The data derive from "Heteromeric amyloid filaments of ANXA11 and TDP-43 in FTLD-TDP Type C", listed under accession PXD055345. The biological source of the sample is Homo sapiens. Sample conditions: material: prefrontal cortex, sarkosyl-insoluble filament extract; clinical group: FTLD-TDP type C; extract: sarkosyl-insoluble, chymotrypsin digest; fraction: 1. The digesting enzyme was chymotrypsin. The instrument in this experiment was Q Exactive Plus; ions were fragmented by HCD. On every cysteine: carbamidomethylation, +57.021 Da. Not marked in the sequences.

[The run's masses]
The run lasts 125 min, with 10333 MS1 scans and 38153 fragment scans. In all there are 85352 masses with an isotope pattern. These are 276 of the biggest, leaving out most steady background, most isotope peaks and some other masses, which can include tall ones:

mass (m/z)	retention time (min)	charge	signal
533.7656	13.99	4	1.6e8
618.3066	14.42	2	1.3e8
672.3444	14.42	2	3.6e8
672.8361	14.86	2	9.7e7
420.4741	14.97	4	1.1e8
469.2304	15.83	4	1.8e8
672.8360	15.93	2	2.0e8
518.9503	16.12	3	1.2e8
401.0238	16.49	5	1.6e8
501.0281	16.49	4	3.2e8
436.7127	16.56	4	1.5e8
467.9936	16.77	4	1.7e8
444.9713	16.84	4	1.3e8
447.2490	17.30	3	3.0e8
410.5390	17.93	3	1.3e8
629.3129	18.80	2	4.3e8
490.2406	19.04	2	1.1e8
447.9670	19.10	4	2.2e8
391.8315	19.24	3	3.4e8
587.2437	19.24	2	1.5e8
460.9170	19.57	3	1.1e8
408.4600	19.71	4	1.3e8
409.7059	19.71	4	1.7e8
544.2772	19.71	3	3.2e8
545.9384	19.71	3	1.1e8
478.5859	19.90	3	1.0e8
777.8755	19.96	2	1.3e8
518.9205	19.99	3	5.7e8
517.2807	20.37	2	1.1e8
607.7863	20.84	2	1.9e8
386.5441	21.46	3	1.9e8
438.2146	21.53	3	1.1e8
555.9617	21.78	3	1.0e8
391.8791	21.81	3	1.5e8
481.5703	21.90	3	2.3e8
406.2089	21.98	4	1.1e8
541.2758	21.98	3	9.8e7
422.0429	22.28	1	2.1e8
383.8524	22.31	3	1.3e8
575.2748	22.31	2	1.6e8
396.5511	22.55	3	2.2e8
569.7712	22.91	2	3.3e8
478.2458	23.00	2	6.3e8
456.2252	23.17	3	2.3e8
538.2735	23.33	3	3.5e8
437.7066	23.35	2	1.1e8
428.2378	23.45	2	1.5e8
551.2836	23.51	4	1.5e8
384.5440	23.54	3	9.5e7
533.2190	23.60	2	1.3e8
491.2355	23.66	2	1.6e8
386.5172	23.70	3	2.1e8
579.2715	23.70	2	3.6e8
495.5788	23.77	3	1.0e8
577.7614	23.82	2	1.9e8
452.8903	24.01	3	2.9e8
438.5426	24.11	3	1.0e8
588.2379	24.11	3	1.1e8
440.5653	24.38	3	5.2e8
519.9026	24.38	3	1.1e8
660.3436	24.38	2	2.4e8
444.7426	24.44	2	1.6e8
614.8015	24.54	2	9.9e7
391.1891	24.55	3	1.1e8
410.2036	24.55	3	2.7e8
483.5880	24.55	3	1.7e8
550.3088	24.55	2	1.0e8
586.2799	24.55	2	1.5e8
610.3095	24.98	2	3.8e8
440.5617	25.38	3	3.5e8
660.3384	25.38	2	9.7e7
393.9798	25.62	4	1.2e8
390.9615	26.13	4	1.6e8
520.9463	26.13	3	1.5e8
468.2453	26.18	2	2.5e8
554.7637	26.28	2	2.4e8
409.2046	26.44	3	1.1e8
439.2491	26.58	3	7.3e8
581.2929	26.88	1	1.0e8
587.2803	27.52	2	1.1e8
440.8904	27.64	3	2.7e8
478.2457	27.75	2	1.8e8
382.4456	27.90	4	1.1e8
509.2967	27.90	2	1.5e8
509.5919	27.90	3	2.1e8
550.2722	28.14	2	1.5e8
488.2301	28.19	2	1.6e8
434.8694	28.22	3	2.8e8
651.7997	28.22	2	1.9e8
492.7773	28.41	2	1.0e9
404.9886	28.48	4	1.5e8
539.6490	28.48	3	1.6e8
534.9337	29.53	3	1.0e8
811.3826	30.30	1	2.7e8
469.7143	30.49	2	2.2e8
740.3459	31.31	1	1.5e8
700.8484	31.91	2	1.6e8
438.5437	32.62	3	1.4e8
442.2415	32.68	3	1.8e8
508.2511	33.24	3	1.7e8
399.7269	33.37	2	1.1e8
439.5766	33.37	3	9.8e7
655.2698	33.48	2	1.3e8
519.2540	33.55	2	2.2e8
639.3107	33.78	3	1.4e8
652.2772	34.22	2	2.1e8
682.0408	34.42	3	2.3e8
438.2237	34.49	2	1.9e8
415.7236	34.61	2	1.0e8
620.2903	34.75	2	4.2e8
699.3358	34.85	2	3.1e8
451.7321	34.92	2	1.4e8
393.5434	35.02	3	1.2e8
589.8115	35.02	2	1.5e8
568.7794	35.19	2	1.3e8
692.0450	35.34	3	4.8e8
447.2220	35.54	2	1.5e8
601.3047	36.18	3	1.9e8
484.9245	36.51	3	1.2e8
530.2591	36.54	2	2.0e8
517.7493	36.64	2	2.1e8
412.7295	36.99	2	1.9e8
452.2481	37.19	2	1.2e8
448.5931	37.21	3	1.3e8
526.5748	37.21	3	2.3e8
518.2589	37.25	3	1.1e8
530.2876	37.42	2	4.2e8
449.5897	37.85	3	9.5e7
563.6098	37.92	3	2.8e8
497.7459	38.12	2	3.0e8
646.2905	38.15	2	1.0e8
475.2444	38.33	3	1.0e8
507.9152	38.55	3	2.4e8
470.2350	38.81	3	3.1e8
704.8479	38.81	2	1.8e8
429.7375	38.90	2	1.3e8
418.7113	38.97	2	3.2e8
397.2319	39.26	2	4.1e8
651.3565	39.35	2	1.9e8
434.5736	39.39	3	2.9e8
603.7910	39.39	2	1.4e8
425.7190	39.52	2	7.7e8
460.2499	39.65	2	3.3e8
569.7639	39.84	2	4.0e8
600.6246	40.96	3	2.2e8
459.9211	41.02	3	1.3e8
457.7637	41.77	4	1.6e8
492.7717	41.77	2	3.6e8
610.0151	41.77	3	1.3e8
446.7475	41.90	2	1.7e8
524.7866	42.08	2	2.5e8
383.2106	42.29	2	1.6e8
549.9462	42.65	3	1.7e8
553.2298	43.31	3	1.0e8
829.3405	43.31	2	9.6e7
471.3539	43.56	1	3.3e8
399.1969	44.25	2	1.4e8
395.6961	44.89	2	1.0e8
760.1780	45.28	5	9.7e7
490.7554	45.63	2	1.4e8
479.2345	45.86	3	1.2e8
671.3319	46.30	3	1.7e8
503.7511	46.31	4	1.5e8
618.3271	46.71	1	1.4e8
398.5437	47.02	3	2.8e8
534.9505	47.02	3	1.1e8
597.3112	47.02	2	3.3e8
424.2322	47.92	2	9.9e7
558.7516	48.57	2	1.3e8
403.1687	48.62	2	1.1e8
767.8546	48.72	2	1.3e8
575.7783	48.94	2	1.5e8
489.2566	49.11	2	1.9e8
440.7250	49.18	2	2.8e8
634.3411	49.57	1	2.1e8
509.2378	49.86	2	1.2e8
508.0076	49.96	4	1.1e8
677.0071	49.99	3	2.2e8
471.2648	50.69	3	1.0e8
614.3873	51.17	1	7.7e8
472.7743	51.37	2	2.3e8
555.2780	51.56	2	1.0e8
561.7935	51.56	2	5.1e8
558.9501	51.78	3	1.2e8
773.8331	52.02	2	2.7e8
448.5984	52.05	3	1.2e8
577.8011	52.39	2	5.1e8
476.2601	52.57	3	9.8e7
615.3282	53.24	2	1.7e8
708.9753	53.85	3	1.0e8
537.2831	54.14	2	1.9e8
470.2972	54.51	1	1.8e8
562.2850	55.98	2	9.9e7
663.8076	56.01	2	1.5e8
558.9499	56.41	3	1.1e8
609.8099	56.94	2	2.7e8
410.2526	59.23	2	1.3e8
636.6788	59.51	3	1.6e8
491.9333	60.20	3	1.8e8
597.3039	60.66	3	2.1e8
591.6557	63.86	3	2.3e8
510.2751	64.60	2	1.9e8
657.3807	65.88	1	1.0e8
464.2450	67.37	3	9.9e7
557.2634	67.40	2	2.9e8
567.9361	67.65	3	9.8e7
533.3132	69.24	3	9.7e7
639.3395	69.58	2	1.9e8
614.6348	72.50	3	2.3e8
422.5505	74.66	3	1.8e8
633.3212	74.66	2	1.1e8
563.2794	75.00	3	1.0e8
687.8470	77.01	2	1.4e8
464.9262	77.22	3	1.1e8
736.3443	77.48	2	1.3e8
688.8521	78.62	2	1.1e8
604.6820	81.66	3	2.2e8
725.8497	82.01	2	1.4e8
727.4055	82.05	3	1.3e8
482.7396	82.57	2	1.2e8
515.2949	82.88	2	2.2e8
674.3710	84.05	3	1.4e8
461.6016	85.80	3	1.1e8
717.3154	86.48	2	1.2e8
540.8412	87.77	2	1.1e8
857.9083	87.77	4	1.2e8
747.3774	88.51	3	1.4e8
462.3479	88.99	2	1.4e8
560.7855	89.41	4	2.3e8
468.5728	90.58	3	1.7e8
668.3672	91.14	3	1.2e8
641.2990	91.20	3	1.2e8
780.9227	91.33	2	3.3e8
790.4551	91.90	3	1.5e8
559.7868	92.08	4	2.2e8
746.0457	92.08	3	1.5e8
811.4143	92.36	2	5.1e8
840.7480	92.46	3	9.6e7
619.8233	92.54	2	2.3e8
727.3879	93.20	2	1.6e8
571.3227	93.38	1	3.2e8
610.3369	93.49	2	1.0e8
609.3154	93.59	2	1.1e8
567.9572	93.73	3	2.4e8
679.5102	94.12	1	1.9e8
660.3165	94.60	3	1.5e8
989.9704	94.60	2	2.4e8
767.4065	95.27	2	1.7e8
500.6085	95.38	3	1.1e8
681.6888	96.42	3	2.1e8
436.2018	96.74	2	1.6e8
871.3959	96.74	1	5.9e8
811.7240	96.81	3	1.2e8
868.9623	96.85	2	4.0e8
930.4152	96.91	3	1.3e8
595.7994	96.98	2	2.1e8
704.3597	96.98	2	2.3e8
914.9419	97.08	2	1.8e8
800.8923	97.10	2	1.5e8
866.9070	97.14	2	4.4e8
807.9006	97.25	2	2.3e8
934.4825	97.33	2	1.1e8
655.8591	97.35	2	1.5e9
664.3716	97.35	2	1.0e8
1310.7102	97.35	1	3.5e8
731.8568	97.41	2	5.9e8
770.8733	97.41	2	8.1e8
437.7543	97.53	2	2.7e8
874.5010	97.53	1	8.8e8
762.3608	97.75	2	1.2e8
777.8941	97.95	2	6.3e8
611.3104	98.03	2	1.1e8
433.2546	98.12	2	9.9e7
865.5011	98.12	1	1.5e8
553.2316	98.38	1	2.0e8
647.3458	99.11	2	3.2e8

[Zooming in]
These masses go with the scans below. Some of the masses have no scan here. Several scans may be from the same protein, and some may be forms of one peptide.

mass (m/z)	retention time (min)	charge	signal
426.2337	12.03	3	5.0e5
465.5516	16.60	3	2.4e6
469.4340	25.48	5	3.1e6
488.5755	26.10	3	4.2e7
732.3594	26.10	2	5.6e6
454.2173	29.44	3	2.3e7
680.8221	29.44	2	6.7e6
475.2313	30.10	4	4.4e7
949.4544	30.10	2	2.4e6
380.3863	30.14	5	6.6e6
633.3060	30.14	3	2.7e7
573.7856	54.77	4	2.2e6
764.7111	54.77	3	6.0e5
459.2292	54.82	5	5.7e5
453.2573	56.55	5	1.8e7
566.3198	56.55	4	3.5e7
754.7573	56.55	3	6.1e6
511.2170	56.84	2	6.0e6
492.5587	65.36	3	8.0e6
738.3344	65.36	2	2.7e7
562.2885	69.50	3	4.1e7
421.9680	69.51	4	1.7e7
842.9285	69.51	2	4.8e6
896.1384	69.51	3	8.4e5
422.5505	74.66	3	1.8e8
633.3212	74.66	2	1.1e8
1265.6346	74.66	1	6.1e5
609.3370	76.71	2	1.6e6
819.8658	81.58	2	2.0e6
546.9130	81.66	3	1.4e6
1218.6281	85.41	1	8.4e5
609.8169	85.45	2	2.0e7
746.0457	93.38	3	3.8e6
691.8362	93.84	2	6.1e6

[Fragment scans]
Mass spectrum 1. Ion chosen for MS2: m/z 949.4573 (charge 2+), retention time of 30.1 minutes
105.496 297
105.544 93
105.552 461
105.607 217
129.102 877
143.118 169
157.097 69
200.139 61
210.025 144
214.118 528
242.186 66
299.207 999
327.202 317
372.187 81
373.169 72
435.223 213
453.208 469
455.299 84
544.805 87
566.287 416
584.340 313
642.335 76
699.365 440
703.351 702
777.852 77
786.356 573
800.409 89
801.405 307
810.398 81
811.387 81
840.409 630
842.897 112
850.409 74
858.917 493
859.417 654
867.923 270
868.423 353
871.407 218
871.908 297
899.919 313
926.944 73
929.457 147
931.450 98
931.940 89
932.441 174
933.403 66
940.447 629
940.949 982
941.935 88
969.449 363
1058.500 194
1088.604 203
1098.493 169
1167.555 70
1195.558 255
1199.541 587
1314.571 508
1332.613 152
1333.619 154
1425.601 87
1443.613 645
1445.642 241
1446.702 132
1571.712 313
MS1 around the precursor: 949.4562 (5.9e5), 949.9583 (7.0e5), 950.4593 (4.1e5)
Call: VGGIKEDTEEHHLRDY
Estimated probability: 0.99
Alternatives: none
Fragment ions: a2 129.102, b2 157.097, b3 214.118, int IK 242.186, a4 299.207, b4 327.202, int KED 373.169, y3 453.208, b5 455.299, y4 566.287, b6 584.340, b7 699.365, y5 703.351, y12^2 786.356, b8 800.409, b14^2 801.405, y6 840.409, y13^2 842.897, b15-NH3^2 850.409, b15^2 858.917, b15^2 13C 859.417, y14^2 871.407, y14^2 13C 871.908, y15^2 899.919, b9 929.457, p-H2O^2 940.447, p-NH3^2 940.949, y7 969.449, b10 1058.500, y8 1098.493, a11 1167.555, b11 1195.558, y9 1199.541, y10 1314.571, b12 1332.613, b12 13C 1333.619, y11-H2O 1425.601, y11 1443.613, y12 1571.712

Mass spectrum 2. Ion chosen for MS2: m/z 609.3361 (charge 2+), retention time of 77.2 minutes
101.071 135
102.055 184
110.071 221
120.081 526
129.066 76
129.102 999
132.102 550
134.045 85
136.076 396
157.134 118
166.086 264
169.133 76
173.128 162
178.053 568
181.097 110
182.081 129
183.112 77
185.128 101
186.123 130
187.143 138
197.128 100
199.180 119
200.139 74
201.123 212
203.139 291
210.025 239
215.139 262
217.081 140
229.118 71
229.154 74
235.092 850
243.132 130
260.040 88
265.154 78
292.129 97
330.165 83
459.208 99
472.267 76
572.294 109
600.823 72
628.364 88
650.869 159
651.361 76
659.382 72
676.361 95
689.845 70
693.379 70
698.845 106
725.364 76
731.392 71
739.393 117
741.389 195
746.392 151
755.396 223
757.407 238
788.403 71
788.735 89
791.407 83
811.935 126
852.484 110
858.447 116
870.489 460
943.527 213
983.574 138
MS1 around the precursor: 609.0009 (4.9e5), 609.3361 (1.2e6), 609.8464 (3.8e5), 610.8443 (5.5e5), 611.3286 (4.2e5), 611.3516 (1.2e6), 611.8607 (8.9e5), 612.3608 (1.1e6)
Call: GKIDTIEIITD
Estimated probability: 0.99
Alternatives: none
Fragment ions: immonium E 102.055, y1 134.045, b2 186.123, y2-H2O 217.081, y2 235.092, y3-H2O 330.165, int DTIE 459.208, y5-H2O 572.294, p-NH3^2 600.823, b6 628.364, b7-H2O 739.393, b7 757.407, b8-H2O 852.484, b8 870.489, b9 983.574

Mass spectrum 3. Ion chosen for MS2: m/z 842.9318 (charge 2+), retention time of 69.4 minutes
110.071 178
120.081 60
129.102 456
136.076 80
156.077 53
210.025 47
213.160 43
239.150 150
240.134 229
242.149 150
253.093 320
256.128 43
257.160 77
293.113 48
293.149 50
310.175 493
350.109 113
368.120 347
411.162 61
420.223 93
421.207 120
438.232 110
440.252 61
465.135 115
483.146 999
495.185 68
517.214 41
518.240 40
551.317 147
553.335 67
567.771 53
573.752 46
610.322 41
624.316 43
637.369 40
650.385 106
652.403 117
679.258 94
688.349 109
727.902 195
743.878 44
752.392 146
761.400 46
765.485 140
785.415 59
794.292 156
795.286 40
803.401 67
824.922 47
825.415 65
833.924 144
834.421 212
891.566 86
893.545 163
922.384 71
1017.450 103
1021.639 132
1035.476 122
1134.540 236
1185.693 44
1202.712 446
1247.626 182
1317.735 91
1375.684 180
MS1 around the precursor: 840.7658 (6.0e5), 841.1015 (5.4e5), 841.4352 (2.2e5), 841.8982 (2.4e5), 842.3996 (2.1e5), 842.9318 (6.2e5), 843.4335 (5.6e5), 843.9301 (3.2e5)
Call: DDHDPVDKIVLQKY
Estimated probability: 0.99
Alternatives: none
Fragment ions: immonium H 110.071, immonium Y 136.076, int IV 213.160, int LQ 242.149, int DH 253.093, int QK 257.160, y2-NH3 293.149, y2 310.175, b3-H2O 350.109, b3 368.120, y3-H2O 420.223, y3-NH3 421.207, y3 438.232, int PVDK 440.252, b4-H2O 465.135, b4 483.146, b9^2 518.240, y4 551.317, y9^2 553.335, b10^2 567.771, b11^2 624.316, y5 650.385, int PVDKIV 652.403, b12^2 688.349, y12^2 727.902, b13-NH3^2 743.878, b13^2 752.392, y13^2 785.415, b7 794.292, p-H2O^2 833.924, p-NH3^2 834.421, y7 891.566, b8 922.384, b9 1035.476, b10 1134.540, y10-NH3 1185.693, y10 1202.712, b11 1247.626, y11 1317.735, b12 1375.684

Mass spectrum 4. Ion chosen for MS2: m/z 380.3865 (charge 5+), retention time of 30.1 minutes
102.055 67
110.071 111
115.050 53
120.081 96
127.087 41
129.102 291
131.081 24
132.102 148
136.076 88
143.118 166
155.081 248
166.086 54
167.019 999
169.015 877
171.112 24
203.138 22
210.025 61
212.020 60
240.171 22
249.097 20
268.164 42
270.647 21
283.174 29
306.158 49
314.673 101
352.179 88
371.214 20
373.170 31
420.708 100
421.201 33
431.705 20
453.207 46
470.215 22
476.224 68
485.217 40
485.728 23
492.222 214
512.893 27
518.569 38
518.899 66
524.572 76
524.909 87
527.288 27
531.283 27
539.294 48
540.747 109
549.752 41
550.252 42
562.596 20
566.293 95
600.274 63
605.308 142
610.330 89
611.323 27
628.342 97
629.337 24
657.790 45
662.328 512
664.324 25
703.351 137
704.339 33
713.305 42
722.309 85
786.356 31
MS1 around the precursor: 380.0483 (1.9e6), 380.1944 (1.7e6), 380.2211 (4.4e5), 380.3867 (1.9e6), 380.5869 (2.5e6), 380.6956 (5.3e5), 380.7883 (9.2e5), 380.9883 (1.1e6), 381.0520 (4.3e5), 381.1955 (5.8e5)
The same neutral mass as scan 1, in a different charge state and at about the same time. Recurring here: scan 1's y3, y4, y5 and y12^2.
Call: VGGIKEDTEEHHLRDY
Estimated probability: 0.99
Alternatives: none
Fragment ions: immonium E 102.055, immonium H 110.071, a2 129.102, immonium Y 136.076, y5^2 352.179, int KED 373.170, y6^2 420.708, y3 453.207, y7-H2O^2 476.224, y12^3 524.572, y12^3 13C 524.909, y8-H2O^2 540.747, y8^2 549.752, y8^2 13C 550.252, y4 566.293, y9^2 600.274, y10^2 657.790, y5 703.351, y11-H2O^2 713.305, y11^2 722.309, y12^2 786.356

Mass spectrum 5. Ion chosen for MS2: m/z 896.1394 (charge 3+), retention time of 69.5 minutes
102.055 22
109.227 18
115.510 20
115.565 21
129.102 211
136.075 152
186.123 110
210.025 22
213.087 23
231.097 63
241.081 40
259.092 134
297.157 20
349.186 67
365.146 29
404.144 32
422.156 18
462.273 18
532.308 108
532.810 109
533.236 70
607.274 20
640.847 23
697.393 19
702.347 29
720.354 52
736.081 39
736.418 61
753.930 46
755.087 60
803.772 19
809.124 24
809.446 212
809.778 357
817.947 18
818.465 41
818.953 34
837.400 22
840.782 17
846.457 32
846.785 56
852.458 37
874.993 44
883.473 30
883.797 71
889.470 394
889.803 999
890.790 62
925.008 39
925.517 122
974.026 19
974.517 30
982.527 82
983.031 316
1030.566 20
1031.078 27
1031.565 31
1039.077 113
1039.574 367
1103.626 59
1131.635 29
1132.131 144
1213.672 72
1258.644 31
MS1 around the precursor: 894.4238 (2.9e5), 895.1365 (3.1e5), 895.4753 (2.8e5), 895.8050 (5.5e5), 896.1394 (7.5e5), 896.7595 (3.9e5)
Call: EEYGKIDTIEIITDRQ[+0.9840]SGKKRGF isolated at M+2
Estimated probability: 0.85
Alternatives: none
Fragment ions: a1 102.055, immonium Y 136.075, int GK 186.123, a2 231.097, b2-H2O 241.081, b2 259.092, b3-H2O 404.144, b3 422.156, int YGKI 462.273, y9^2 532.810, b5 607.274, y11^2 640.847, y12^2 697.393, b6-H2O 702.347, b6 720.354, y13^2 753.930, y20^3 755.087, y14-H2O^2 809.446, y14^2 818.465, y22^3 852.458, y15^2 874.993, p-H2O^3 889.470, p-NH3^3 889.803, y16^2 925.517, y17-H2O^2 974.026, y17-NH3^2 974.517, y17^2 983.031, y18-H2O^2 1030.566, y18-NH3^2 1031.078, y18^2 1039.574, y19^2 1103.626, y20^2 1132.131, y21^2 1213.672

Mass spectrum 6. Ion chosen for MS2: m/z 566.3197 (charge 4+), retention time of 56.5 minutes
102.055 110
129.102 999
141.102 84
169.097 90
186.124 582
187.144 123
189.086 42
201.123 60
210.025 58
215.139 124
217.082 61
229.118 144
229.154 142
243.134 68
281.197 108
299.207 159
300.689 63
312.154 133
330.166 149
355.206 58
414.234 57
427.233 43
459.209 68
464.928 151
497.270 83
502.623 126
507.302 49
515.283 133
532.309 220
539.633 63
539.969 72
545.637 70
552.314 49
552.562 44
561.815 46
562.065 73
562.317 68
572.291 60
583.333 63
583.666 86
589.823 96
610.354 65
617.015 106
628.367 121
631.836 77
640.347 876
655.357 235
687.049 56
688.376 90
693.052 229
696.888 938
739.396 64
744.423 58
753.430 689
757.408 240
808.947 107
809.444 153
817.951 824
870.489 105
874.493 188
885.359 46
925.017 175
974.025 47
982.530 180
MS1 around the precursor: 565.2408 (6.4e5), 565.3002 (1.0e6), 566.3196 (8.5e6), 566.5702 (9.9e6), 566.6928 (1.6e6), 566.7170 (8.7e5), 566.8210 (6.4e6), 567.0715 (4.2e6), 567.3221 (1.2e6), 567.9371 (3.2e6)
Compared with scan 2, the neutral mass is about 1044.59 Da heavier. Shared peaks include that scan's b2, b6, b7 and b8.
Call: GKIDTIEIITDRQSGKKRGF
Estimated probability: 0.99
Alternatives: none
Fragment ions: immonium E 102.055, b3-H2O^2 141.102, b2-NH3 169.097, b2 186.124, int TI-CO 187.144, int DT-CO 189.086, int ID-CO 201.123, int TI 215.139, int DT 217.082, int ID 229.118, int IE 243.134, b3-H2O 281.197, b3 299.207, int IDT-H2O 312.154, int IDT 330.166, y9^3 355.206, b4 414.234, y11^3 427.233, int DTIE 459.209, y12^3 464.928, b5-H2O 497.270, y13^3 502.623, y4 507.302, b5 515.283, y9^2 532.309, y14^3 545.637, p-H2O^4 561.815, p-NH3^4 562.065, p-NH3^4 13C 562.317, y15^3 583.333, y15^3 13C 583.666, y10^2 589.823, b6-H2O 610.354, y16^3 617.015, b6 628.367, y11-NH3^2 631.836, y11^2 640.347, y17^3 655.357, y12-NH3^2 688.376, y18^3 693.052, y12^2 696.888, b7-H2O 739.396, y13-H2O^2 744.423, y13^2 753.430, b7 757.408, y14-H2O^2 808.947, y14-NH3^2 809.444, y14^2 817.951, b8 870.489, y15^2 874.493, y16^2 925.017, y17-NH3^2 974.025, y17^2 982.530

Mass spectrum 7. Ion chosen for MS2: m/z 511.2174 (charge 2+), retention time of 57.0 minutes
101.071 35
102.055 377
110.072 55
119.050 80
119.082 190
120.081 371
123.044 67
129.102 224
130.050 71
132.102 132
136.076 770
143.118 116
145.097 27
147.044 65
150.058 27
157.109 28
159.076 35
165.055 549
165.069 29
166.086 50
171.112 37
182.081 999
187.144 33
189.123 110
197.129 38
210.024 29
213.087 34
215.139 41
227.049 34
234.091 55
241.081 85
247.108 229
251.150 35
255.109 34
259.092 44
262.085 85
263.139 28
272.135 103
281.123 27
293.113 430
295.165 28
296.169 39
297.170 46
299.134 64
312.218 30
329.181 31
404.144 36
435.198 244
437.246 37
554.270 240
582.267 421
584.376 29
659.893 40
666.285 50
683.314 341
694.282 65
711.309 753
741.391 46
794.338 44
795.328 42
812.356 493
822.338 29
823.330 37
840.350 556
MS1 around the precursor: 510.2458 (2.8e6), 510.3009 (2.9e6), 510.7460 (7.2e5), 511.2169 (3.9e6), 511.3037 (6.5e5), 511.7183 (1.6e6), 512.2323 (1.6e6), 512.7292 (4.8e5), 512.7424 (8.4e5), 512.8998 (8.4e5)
Call: RDYFEEY
Estimated probability: 0.95
Alternatives: none
Fragment ions: immonium E 102.055, immonium F 120.081, immonium Y 136.076, y1 182.081, int EE-H2O 241.081, b2-NH3 255.109, int EE 259.092, b2 272.135, y2-H2O 293.113, b3 435.198, a4 554.270, b4 582.267, a5 683.314, b5-NH3 694.282, b5 711.309, a6 812.356, b6-H2O 822.338, b6-NH3 823.330, b6 840.350

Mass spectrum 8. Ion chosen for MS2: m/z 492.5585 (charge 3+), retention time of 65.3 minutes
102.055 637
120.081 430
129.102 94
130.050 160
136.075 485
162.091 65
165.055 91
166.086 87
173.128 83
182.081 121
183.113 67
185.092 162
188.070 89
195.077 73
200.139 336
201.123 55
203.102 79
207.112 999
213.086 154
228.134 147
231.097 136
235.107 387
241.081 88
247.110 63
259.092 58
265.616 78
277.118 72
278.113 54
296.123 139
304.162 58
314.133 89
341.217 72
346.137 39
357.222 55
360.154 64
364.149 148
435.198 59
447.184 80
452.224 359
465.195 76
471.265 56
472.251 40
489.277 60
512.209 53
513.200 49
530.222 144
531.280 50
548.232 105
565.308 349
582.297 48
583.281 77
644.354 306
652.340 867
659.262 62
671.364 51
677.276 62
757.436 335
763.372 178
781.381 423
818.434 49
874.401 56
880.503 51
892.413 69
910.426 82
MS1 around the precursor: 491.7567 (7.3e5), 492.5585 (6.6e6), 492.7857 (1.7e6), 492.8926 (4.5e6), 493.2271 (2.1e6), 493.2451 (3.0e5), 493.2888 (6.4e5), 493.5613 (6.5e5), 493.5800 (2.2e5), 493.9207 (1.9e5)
Call: SFETTEESLRNY
Estimated probability: 0.99
Alternatives: none
Fragment ions: immonium E 102.055, immonium F 120.081, immonium Y 136.075, int SL-CO 173.128, y1 182.081, int SL-H2O 183.113, int TT-H2O 185.092, int SL 201.123, int TT 203.102, a2 207.112, int ET-H2O 213.086, int ET 231.097, b2 235.107, int EE-H2O 241.081, int EE 259.092, int FE 277.118, y2-H2O 278.113, y2 296.123, b3-H2O 346.137, int SLR 357.222, b3 364.149, y3-NH3 435.198, b4-H2O 447.184, y3 452.224, b4 465.195, int SLRN 471.265, b5-H2O 548.232, y4 565.308, y5 652.340, b6-H2O 677.276, y6-H2O 763.372, y6 781.381, y7-H2O 892.413, y7 910.426

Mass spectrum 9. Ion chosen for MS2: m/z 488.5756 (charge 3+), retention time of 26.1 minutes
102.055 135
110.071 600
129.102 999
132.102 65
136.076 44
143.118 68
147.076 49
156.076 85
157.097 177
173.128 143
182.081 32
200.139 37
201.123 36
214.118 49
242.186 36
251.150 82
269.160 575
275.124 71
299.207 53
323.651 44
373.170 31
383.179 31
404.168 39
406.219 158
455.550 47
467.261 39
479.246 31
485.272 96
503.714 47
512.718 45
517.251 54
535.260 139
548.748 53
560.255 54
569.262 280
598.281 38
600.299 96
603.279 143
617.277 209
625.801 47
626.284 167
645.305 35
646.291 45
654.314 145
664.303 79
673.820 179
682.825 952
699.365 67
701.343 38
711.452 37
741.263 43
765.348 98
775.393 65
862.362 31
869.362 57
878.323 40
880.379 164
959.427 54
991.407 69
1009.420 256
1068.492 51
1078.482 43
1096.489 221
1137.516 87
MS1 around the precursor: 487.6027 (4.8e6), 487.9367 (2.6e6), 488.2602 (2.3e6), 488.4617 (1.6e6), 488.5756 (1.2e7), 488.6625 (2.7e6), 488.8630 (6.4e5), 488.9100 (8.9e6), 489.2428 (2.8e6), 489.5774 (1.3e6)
Against scan 4, this peptide measures about 434.19 Da lighter. Shifted by that mass, divided by the ion's charge: scan 4's y4 to 132.102 (y1 here), y5 to 269.160 (y2 here), y9^2 to 383.179 (y6^2 here), y12^2 to 569.262 (y9^2 here).
Call: VGGIKEDTEEHHL
Estimated probability: 0.99
Alternatives: none
Fragment ions: immonium E 102.055, immonium H 110.071, a2 129.102, y1 132.102, b2 157.097, b3 214.118, int IK 242.186, y2-H2O 251.150, y2 269.160, int HH 275.124, int GIK 299.207, y5-H2O^2 323.651, int KED 373.170, y6^2 383.179, int EHH 404.168, y3 406.219, y12^3 455.550, y4-H2O 517.251, y4 535.260, y9-H2O^2 560.255, y9^2 569.262, b11^2 598.281, y10^2 625.801, y11-H2O^2 645.305, y5-H2O 646.291, y11^2 654.314, y5 664.303, y12-H2O^2 673.820, y12^2 682.825, b7 699.365, y6 765.348, y7-H2O 862.362, y7 880.379, y8-H2O 991.407, y8 1009.420, y9 1137.516

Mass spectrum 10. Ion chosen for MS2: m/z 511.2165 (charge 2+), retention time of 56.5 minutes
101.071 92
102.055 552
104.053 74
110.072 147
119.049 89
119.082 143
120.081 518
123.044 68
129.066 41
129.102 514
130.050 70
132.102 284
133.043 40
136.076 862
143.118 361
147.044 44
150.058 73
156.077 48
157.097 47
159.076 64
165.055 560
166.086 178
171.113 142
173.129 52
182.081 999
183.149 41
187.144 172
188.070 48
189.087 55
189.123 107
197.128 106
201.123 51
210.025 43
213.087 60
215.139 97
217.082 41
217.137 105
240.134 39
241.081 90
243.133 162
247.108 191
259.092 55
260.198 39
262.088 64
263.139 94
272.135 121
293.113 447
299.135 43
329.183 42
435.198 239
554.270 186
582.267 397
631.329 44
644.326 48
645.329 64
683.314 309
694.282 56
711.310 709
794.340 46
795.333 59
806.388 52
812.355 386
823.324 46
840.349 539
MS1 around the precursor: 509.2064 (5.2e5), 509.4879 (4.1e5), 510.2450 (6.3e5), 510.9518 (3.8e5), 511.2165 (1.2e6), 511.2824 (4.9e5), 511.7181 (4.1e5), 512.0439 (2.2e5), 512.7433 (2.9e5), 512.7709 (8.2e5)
Same precursor as scan 7. Recurring here: scan 7's b2, b3, b4, b5, b6 and y1.
Call: RDYFEEY
Estimated probability: 0.85
Alternatives: none
Fragment ions: immonium E 102.055, immonium F 120.081, immonium Y 136.076, y1 182.081, int EE-H2O 241.081, int EE 259.092, b2 272.135, y2-H2O 293.113, b3 435.198, a4 554.270, b4 582.267, a5 683.314, b5-NH3 694.282, b5 711.310, a6 812.355, b6-NH3 823.324, b6 840.349

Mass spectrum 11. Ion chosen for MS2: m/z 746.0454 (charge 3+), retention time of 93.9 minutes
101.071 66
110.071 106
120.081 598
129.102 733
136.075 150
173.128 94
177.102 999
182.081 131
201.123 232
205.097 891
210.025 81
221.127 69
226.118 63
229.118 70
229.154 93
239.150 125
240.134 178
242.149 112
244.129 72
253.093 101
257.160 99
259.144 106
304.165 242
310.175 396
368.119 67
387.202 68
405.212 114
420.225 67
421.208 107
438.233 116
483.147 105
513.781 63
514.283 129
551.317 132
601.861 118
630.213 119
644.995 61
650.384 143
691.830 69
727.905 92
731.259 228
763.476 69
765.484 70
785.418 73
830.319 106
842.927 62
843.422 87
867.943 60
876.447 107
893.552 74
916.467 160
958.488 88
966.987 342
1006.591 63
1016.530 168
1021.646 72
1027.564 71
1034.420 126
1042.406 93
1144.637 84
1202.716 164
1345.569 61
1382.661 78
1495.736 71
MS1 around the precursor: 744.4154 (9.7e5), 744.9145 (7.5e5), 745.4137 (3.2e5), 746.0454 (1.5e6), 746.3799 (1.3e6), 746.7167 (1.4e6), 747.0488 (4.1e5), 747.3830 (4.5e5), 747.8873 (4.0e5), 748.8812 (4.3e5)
Relative to scan 3, the neutral mass is about 551.27 Da heavier. Recurring here: scan 3's y2, y3, y4, y5, y10, y12^2 and y13^2. Moved by the same mass, divided by the ion's charge: that scan's b4 to 1034.420 (b9 here), b7 to 1345.569 (b12 here), b10^2 to 843.422 (b15^2 here).
Call: GFVTFDDHDPVDKIVLQKY
Estimated probability: 0.99
Alternatives: none
Fragment ions: immonium Q 101.071, immonium H 110.071, immonium F 120.081, immonium Y 136.075, int VT-CO 173.128, a2 177.102, y1 182.081, int VT 201.123, b2 205.097, int LQ 242.149, int DK 244.129, int DH 253.093, int QK 257.160, b3 304.165, y2 310.175, int DDH 368.119, b4-H2O 387.202, b4 405.212, y3-H2O 420.225, y3-NH3 421.208, y3 438.233, int DDHD 483.147, y4 551.317, y10^2 601.861, y16^3 644.995, y5 650.384, y12^2 727.905, y6 763.476, y13^2 785.418, y14^2 842.927, b15^2 843.422, y15^2 916.467, y16^2 966.987, y8 1006.591, y17^2 1016.530, b9 1034.420, y10 1202.716, b12 1345.569

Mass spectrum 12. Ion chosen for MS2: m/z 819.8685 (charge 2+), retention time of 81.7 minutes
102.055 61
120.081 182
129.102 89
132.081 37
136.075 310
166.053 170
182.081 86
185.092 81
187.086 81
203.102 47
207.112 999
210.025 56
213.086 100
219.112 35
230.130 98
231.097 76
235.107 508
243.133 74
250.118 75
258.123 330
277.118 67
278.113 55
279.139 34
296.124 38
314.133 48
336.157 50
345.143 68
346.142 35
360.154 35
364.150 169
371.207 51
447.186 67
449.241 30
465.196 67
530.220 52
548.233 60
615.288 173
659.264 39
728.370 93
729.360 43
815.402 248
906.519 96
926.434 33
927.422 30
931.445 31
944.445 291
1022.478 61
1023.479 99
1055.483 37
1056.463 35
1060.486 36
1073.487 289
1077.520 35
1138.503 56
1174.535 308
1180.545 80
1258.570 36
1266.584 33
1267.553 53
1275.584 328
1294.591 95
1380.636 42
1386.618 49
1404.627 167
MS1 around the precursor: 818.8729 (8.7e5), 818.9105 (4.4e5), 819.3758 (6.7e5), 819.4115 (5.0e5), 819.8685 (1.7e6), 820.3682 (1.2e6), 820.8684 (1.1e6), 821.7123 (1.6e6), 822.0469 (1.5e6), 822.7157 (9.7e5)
Against scan 8, the neutral mass is about 163.07 Da heavier. The peaks in common include scan 8's b2, b3, b4 and y1. Moved by the same mass: scan 8's y3 to 615.288 (y4 here), y4 to 728.370 (y5 here), y5 to 815.402 (y6 here), y6 to 944.445 (y7 here), y7 to 1073.487 (y8 here).
Call: SFETTEESLRNYY
Estimated probability: 0.99
Alternatives: none
Fragment ions: immonium E 102.055, immonium F 120.081, immonium Y 136.075, y1 182.081, int TT-H2O 185.092, int TT 203.102, a2 207.112, int ET-H2O 213.086, int ET 231.097, b2 235.107, int NY-CO 250.118, int FE 277.118, int NY 278.113, a3 336.157, y2 345.143, b3-H2O 346.142, b3 364.150, b4-H2O 447.186, b4 465.196, b5-H2O 548.233, y4 615.288, y5 728.370, y6 815.402, y7-H2O 926.434, y7-NH3 927.422, y7 944.445, y8-H2O 1055.483, y8-NH3 1056.463, y8 1073.487, y9 1174.535, b10 1180.545, y10 1275.584, b11 1294.591, y11-H2O 1386.618, y11 1404.627

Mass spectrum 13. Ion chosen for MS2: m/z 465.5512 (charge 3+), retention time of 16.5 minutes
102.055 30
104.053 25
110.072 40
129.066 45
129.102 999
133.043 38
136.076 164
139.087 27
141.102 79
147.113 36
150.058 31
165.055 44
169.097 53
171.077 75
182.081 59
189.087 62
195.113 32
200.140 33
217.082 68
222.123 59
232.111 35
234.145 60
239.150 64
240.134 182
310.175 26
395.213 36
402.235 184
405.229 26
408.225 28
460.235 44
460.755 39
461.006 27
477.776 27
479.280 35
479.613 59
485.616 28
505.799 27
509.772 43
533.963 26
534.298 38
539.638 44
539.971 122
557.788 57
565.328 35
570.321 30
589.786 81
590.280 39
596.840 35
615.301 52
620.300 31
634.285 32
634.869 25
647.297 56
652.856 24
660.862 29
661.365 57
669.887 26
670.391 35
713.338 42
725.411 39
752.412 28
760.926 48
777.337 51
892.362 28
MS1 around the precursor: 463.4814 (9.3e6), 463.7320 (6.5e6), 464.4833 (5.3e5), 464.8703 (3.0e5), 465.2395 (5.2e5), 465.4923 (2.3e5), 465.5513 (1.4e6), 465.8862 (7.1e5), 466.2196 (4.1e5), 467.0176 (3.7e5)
Call: TDCVVM[+15.9949]RDPASK
Estimated probability: 0.99
Alternatives: none
Fragment ions: immonium M 104.053, y1-H2O 129.102, immonium C(cam) 133.043, y1 147.113, a2 189.087, b2 217.082, y2 234.145, y4 402.235, y8^2 460.235, y9-CH4SO^2 477.776, y9^2 509.772, y10-CH4SO^2 557.788, y10^2 589.786, y11-CH4SO^2 615.301, y11^2 647.297

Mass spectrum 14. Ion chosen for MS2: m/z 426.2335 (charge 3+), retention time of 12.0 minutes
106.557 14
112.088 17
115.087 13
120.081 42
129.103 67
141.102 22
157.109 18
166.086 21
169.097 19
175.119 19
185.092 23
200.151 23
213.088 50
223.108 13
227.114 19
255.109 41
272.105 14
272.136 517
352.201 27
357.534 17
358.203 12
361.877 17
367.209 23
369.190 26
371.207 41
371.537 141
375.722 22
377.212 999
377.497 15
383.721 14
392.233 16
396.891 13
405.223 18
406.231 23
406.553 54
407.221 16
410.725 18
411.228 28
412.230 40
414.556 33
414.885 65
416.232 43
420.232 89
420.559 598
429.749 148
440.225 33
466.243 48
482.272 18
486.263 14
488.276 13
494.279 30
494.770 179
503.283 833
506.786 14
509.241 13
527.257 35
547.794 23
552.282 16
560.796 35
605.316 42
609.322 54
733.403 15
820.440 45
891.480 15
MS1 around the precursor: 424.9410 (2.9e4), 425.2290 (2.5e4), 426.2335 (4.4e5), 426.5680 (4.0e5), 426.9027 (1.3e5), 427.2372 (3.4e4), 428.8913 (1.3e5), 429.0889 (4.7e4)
Call: RDPASKRSRGF
Estimated probability: 0.99
Alternatives: none
Fragment ions: immonium R-NH3 112.088, immonium F 120.081, int PA-CO 141.102, y1 166.086, int PA 169.097, int DP-CO 185.092, int DP 213.088, y2 223.108, b2-NH3 255.109, b2 272.136, y6-NH3^2 367.209, b3 369.190, y6^2 375.722, b7^2 406.231, y7-NH3^2 410.725, a4 412.230, p-H2O^3 420.232, p-NH3^3 420.559, b4 440.225, y4 466.243, y9-H2O^2 494.279, y9-NH3^2 494.770, y9^2 503.283, b5 527.257, b10-NH3^2 547.794, y10-NH3^2 552.282, y10^2 560.796, y5-NH3 605.316, y7-NH3 820.440, y8-NH3 891.480

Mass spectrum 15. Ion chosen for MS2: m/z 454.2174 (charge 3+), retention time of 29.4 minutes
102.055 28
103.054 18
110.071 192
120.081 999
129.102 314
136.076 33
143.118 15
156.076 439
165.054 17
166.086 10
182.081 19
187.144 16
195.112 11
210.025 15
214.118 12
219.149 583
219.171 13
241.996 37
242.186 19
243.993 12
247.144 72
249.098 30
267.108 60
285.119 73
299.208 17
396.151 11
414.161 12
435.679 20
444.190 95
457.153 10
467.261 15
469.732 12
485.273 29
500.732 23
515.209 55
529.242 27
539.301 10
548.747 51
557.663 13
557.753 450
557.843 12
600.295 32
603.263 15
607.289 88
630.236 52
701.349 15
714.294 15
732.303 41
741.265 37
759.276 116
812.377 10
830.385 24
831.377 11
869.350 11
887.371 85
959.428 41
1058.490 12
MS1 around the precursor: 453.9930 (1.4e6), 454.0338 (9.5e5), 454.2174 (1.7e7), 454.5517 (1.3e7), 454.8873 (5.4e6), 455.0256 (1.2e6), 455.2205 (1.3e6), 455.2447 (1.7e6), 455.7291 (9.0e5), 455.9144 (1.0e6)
Call: FVGGIKEDTEEH
Estimated probability: 0.99
Alternatives: none
Fragment ions: immonium E 102.055, immonium H 110.071, immonium F 120.081, y1 156.076, int VGG 214.118, a2 219.149, int IK 242.186, b2 247.144, y2-H2O 267.108, y2 285.119, int GIK 299.208, y3-H2O 396.151, y3 414.161, y7-NH3^2 435.679, y7^2 444.190, y8^2 500.732, y4 515.209, y9^2 529.242, y10-H2O^2 548.747, y10^2 557.753, y11^2 607.289, y5 630.236, y6-H2O 741.265, y6 759.276, y7 887.371

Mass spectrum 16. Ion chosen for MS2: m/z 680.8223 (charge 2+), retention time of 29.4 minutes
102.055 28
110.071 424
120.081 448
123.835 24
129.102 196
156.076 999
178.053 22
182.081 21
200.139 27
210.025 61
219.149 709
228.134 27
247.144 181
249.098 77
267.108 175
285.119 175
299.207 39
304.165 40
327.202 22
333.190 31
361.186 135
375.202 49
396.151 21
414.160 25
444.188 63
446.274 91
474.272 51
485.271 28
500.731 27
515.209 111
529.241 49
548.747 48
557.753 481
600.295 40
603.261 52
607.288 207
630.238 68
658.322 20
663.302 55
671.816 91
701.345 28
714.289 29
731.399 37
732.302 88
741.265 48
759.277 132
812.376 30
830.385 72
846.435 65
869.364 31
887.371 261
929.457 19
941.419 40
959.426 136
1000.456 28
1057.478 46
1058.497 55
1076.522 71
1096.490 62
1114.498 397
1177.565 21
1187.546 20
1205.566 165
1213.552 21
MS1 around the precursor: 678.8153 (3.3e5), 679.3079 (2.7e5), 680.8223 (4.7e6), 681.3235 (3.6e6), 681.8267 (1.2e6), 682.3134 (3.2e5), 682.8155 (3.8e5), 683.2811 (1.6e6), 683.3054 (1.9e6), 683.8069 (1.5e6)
Same neutral mass as scan 15, at another charge and at about the same time. The peaks in common include that scan's y5, y6, y7, y7^2, y8^2, y9^2, y10^2 and y11^2.
Call: FVGGIKEDTEEH
Estimated probability: 0.99
Alternatives: none
Fragment ions: immonium E 102.055, immonium H 110.071, immonium F 120.081, y1 156.076, a2 219.149, int GGI 228.134, b2 247.144, y2-H2O 267.108, y2 285.119, int GIK 299.207, b3 304.165, int VGGI 327.202, a4 333.190, b4 361.186, y3-H2O 396.151, y3 414.160, y7^2 444.188, a5 446.274, b5 474.272, y8^2 500.731, y4 515.209, y9^2 529.241, y10-H2O^2 548.747, y10^2 557.753, y11^2 607.288, y5 630.238, p-H2O^2 671.816, y6-H2O 741.265, y6 759.277, b8 846.435, y7-H2O 869.364, y7 887.371, y8 1000.456, y9 1057.478, b10 1076.522, y10-H2O 1096.490, y10 1114.498, a11 1177.565, b11-H2O 1187.546, b11 1205.566

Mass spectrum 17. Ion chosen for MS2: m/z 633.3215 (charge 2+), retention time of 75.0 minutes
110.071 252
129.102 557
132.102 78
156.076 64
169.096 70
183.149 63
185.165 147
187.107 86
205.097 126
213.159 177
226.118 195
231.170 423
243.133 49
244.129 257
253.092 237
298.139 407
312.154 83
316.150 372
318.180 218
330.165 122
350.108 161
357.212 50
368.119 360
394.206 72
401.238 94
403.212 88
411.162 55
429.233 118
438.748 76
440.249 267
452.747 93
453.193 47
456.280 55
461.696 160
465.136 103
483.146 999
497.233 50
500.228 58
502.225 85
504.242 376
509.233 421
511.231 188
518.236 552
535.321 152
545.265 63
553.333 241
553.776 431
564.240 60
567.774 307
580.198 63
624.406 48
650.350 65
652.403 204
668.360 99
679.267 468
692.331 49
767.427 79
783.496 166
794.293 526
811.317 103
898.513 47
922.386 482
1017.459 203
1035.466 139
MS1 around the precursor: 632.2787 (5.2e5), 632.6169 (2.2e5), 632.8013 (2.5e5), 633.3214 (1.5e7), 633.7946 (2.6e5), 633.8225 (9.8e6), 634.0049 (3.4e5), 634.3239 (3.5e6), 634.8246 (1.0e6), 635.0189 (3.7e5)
Against scan 3, the neutral mass is about 419.22 Da lighter. The peaks in common include scan 3's b3, b4, b7, b8, b9, b9^2 and b10^2. Shifted by that mass: that scan's y4 to 132.102 (y1 here), y5 to 231.170 (y2 here), y10 to 783.496 (y7 here).
Call: DDHDPVDKIVL
Estimated probability: 0.99
Alternatives: none
Fragment ions: immonium H 110.071, y1 132.102, y2-H2O 213.159, y2 231.170, int DK 244.129, int DH 253.092, int DPV 312.154, b3-H2O 350.108, int DKI 357.212, b3 368.119, int PVDK 440.249, int VDKI 456.280, b8^2 461.696, b4-H2O 465.136, b4 483.146, b9-H2O^2 509.233, b9^2 518.236, int PVDKI 553.333, b10^2 567.774, b5 580.198, int PVDKIV 652.403, b6 679.267, y7 783.496, b7 794.293, b8 922.386, b9-H2O 1017.459, b9 1035.466

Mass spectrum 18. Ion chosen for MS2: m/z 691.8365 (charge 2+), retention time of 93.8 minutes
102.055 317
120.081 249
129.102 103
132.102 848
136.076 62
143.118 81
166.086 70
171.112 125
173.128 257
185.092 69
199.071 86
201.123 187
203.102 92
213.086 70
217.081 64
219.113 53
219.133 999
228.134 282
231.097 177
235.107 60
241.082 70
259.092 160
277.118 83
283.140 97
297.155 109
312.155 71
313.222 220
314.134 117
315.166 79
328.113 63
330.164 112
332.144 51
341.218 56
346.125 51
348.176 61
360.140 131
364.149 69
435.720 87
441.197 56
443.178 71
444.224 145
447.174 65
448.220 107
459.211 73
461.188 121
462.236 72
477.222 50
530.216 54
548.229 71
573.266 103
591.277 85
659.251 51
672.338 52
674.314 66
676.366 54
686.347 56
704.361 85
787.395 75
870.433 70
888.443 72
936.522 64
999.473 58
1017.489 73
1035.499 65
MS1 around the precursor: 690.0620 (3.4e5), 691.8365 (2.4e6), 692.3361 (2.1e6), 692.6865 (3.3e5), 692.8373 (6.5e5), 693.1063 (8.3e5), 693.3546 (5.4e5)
Call: IGGLSFETTEESL
Estimated probability: 0.99
Alternatives: none
Fragment ions: immonium E 102.055, immonium F 120.081, y1 132.102, a2 143.118, b2 171.112, int TT-H2O 185.092, int ES-H2O 199.071, y2-H2O 201.123, int TT 203.102, int ET-H2O 213.086, int ES 217.081, y2 219.133, b3 228.134, int ET 231.097, int SF 235.107, int EE-H2O 241.082, int EE 259.092, int FE 277.118, a4 313.222, int ETT-H2O 314.134, int GGLS 315.166, int EES-H2O 328.113, y3-H2O 330.164, int ETT 332.144, b4 341.218, int EES 346.125, y3 348.176, int TEE 360.140, int SFE 364.149, int TEES 447.174, y4-H2O 459.211, int ETTE 461.188, y4 477.222, a7 676.366, b7-H2O 686.347, b7 704.361, b8-H2O 787.395, b9-H2O 888.443, b10-H2O 1017.489, b10 1035.499

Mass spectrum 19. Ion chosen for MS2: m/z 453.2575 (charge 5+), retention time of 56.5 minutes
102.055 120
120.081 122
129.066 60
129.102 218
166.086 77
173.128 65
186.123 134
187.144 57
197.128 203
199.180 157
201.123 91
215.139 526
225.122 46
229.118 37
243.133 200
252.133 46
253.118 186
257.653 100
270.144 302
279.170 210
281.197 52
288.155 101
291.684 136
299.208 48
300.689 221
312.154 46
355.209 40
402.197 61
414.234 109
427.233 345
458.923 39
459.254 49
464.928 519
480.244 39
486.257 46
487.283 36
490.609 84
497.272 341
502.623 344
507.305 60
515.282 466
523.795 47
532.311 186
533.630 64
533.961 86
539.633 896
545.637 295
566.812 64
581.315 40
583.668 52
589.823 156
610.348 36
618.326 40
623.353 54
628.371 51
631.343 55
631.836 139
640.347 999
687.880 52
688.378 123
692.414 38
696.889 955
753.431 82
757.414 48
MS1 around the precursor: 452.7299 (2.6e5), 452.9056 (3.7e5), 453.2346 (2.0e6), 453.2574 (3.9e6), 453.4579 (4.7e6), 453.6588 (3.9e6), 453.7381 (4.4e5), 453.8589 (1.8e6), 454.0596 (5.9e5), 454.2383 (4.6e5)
The same neutral mass as scan 6, at another charge and at about the same time. The peaks in common include scan 6's y10^2, y11^2, y11^3, y12^2, y12^3, y13^2, y13^3 and y14^3.
Call: GKIDTIEIITDRQSGKKRGF
Estimated probability: 0.99
Alternatives: none
Fragment ions: immonium E 102.055, immonium F 120.081, y1 166.086, b2 186.123, int TI-CO 187.144, int TI-H2O 197.128, int ID-CO 201.123, int TI 215.139, int IE-H2O 225.122, int ID 229.118, int IE 243.133, b3-H2O 281.197, b3 299.208, y9^3 355.209, b4 414.234, y11^3 427.233, y12^3 464.928, a5 487.283, b5-H2O 497.272, y13^3 502.623, y4 507.305, b5 515.282, y9-NH3^2 523.795, y9^2 532.311, y14^3 545.637, y10-NH3^2 581.315, y10^2 589.823, b6 628.371, y11-H2O^2 631.343, y11-NH3^2 631.836, y11^2 640.347, y12-H2O^2 687.880, y12-NH3^2 688.378, y6 692.414, y12^2 696.889, y13^2 753.431, b7 757.414

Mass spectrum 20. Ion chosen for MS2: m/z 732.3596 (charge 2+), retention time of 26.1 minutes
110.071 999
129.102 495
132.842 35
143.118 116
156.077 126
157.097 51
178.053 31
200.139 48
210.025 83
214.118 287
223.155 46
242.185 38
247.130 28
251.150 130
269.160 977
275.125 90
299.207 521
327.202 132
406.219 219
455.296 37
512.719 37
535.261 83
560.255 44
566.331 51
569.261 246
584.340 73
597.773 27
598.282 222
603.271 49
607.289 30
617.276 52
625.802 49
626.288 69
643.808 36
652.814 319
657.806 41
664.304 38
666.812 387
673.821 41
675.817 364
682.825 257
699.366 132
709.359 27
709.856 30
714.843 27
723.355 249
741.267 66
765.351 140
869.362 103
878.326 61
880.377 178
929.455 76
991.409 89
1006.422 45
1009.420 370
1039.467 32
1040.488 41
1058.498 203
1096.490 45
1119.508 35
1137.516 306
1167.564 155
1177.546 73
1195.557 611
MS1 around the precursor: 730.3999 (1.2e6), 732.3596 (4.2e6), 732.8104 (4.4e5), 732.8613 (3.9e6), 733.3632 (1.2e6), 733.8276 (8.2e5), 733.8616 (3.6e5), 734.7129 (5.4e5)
The same neutral mass as scan 9, at another charge and at about the same time. Recurring here: scan 9's y5, y6, y7, y8, y9, y9^2, y10^2 and y12^2.
Call: VGGIKEDTEEHHL
Estimated probability: 0.99
Alternatives: none
Fragment ions: immonium H 110.071, a2 129.102, b2 157.097, b3 214.118, int IK 242.185, int HH-CO 247.130, y2-H2O 251.150, y2 269.160, int HH 275.125, a4 299.207, b4 327.202, y3 406.219, b5 455.296, y4 535.261, y9-H2O^2 560.255, b6-H2O 566.331, y9^2 569.261, b6 584.340, b11^2 598.282, y10^2 625.802, b12-H2O^2 657.806, y5 664.304, b12^2 666.812, y12-H2O^2 673.821, y12^2 682.825, b7 699.366, p-H2O^2 723.355, y6 765.351, y7 880.377, b9 929.455, y8-H2O 991.409, y8 1009.420, b10-H2O 1040.488, b10 1058.498, y9-H2O 1119.508, y9 1137.516, a11 1167.564, b11-H2O 1177.546, b11 1195.557

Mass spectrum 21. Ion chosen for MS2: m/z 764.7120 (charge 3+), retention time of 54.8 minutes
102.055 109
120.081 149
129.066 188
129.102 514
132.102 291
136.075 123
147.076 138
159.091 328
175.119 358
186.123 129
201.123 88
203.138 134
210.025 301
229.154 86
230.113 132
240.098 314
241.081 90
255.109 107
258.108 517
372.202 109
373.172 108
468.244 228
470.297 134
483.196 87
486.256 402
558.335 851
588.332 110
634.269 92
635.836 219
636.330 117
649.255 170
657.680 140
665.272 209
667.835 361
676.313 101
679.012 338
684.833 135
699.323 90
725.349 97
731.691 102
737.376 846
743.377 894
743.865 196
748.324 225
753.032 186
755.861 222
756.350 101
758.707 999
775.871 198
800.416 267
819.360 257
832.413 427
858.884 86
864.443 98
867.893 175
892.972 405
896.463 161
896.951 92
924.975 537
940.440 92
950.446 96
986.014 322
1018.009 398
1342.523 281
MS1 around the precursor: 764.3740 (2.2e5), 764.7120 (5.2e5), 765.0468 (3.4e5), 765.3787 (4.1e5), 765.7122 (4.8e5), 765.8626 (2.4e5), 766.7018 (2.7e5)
Call: EQWGKLTDCVVM[+15.9949]RDPASKR
Estimated probability: 0.99
Alternatives: none
Fragment ions: a1 102.055, immonium W 159.091, y1 175.119, a2 230.113, b2-H2O 240.098, b2-NH3 241.081, b2 258.108, int WGK 372.202, b4-H2O 483.196, y5 558.335, y11-CH4SO^2 635.836, y11^2 667.835, y17^3 679.012, y12^2 725.349, p-CH4SO^3 743.377, p-H2O^3 758.707, y13^2 775.871, y14-CH4SO^2 800.416, y14^2 832.413, b14-H2O^2 858.884, b14^2 867.893, y16-CH4SO^2 892.972, y15^2 896.463, y16^2 924.975, b8-H2O 940.440, y17-CH4SO^2 986.014, y17^2 1018.009

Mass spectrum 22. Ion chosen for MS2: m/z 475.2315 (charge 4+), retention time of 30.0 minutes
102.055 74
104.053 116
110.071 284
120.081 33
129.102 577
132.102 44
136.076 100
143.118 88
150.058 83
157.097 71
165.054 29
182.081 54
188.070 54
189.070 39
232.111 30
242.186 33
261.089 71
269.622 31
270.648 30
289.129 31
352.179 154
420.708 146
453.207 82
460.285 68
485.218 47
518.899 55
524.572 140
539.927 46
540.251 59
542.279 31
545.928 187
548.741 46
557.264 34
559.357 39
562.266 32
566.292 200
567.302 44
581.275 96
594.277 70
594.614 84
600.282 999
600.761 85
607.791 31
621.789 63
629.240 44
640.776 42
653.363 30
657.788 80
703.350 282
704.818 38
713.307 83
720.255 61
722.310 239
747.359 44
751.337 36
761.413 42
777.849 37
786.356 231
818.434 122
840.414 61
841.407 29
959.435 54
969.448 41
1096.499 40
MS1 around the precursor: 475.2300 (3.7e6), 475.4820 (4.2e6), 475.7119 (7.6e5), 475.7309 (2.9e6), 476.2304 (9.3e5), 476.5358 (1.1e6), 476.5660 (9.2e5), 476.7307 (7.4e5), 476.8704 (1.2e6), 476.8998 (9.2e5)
Same neutral mass as scan 4, at another charge and at about the same time. Recurring here: that scan's y4, y5, y5^2, y6^2, y10^2, y11^2, y12^2 and y12^3.
Call: VGGIKEDTEEHHLRDY
Estimated probability: 0.99
Alternatives: none
Fragment ions: immonium E 102.055, immonium H 110.071, a2 129.102, immonium Y 136.076, b2 157.097, y1 182.081, int IK 242.186, y5^2 352.179, y6^2 420.708, y3 453.207, y12^3 524.572, y13^3 562.266, y4 566.292, y14^3 581.275, y10^2 657.788, y5 703.350, y11-H2O^2 713.307, y11^2 722.310, y12-NH3^2 777.849, y12^2 786.356, y6 840.414, y7 969.448

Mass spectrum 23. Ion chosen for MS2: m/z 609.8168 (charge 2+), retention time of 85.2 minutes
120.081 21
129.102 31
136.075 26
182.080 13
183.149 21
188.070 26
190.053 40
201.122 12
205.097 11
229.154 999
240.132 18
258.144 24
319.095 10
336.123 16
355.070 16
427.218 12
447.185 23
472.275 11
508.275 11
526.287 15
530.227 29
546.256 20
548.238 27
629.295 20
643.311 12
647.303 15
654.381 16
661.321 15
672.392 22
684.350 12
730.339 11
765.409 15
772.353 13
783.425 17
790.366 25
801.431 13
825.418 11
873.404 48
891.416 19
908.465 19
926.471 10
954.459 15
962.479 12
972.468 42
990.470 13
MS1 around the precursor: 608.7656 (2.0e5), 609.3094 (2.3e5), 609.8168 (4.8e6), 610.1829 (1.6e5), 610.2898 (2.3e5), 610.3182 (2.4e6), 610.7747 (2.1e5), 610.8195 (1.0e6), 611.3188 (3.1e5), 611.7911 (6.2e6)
Call: [+42.0106]-M[+15.9949]EKTLETVPL
Estimated probability: 0.99
Alternatives: none
Fragment ions: b1 190.053, int TV 201.122, y2 229.154, int EK-H2O 240.132, int EK 258.144, b2 319.095, int ETVP 427.218, b3 447.185, int EKTL 472.275, b4-H2O 530.227, b4 548.238, b5-H2O 643.311, b5 661.321, b6-H2O 772.353, b6 790.366, b7-H2O 873.404, b7 891.416, a8 962.479, b8-H2O 972.468, b8 990.470

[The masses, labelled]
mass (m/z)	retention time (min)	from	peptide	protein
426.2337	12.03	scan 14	RDPASKRSRGF	HNRNPA2B1
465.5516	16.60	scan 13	TDCVVM[+15.9949]RDPASK	HNRNPA2B1
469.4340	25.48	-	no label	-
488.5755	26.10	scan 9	VGGIKEDTEEHHL	HNRNPA2B1 (or a close relative)
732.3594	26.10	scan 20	VGGIKEDTEEHHL	HNRNPA2B1 (or a close relative)
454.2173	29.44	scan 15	FVGGIKEDTEEH	HNRNPA2B1 (or a close relative)
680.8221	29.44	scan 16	FVGGIKEDTEEH	HNRNPA2B1 (or a close relative)
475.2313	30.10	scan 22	VGGIKEDTEEHHLRDY	HNRNPA2B1 (or a close relative)
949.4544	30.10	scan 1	VGGIKEDTEEHHLRDY	HNRNPA2B1 (or a close relative)
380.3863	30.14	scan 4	VGGIKEDTEEHHLRDY	HNRNPA2B1 (or a close relative)
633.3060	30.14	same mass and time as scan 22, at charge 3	VGGIKEDTEEHHLRDY	HNRNPA2B1 (or a close relative)
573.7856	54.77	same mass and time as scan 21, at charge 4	EQWGKLTDCVVM[+15.9949]RDPASKR	HNRNPA2B1
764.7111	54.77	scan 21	EQWGKLTDCVVM[+15.9949]RDPASKR	HNRNPA2B1
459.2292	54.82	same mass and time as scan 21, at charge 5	EQWGKLTDCVVM[+15.9949]RDPASKR	HNRNPA2B1
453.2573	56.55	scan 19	GKIDTIEIITDRQSGKKRGF	HNRNPA2B1
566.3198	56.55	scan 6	GKIDTIEIITDRQSGKKRGF	HNRNPA2B1
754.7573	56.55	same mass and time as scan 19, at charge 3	GKIDTIEIITDRQSGKKRGF	HNRNPA2B1
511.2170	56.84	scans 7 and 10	RDYFEEY	HNRNPA2B1
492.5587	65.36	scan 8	SFETTEESLRNY	HNRNPA2B1
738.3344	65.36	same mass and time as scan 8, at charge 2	SFETTEESLRNY	HNRNPA2B1
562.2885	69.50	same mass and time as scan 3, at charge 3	DDHDPVDKIVLQKY	HNRNPA2B1
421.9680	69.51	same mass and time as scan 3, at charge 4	DDHDPVDKIVLQKY	HNRNPA2B1
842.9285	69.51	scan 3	DDHDPVDKIVLQKY	HNRNPA2B1
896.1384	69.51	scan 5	EEYGKIDTIEIITDRQ[+0.9840]SGKKRGF isolated at M+2	HNRNPA2B1
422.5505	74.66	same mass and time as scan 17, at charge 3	DDHDPVDKIVL	HNRNPA2B1
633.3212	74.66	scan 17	DDHDPVDKIVL	HNRNPA2B1
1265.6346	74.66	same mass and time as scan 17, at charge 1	DDHDPVDKIVL	HNRNPA2B1
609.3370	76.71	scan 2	GKIDTIEIITD	HNRNPA2B1
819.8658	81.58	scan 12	SFETTEESLRNYY	HNRNPA2B1
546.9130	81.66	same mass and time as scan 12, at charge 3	SFETTEESLRNYY	HNRNPA2B1
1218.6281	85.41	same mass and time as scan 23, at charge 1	[+42.0106]-M[+15.9949]EKTLETVPL	HNRNPA2B1
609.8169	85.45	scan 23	[+42.0106]-M[+15.9949]EKTLETVPL	HNRNPA2B1
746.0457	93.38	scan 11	GFVTFDDHDPVDKIVLQKY	HNRNPA2B1
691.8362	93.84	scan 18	IGGLSFETTEESL	HNRNPA2B1

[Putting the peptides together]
- Scans 1, 2, 3, 4, 5, 6, 7, 8, 9, 10, 11, 12, 13, 14, 15, 16, 17, 18, 19, 20, 21, 22 and 23: 17 peptides of Heterogeneous nuclear ribonucleoproteins A2/B1 (HNRNPA2B1, P22626). These scans cover residues 1-10, 25-64 and 115-174 of its 353 residues. 3 of the peptides could also come from a close relative.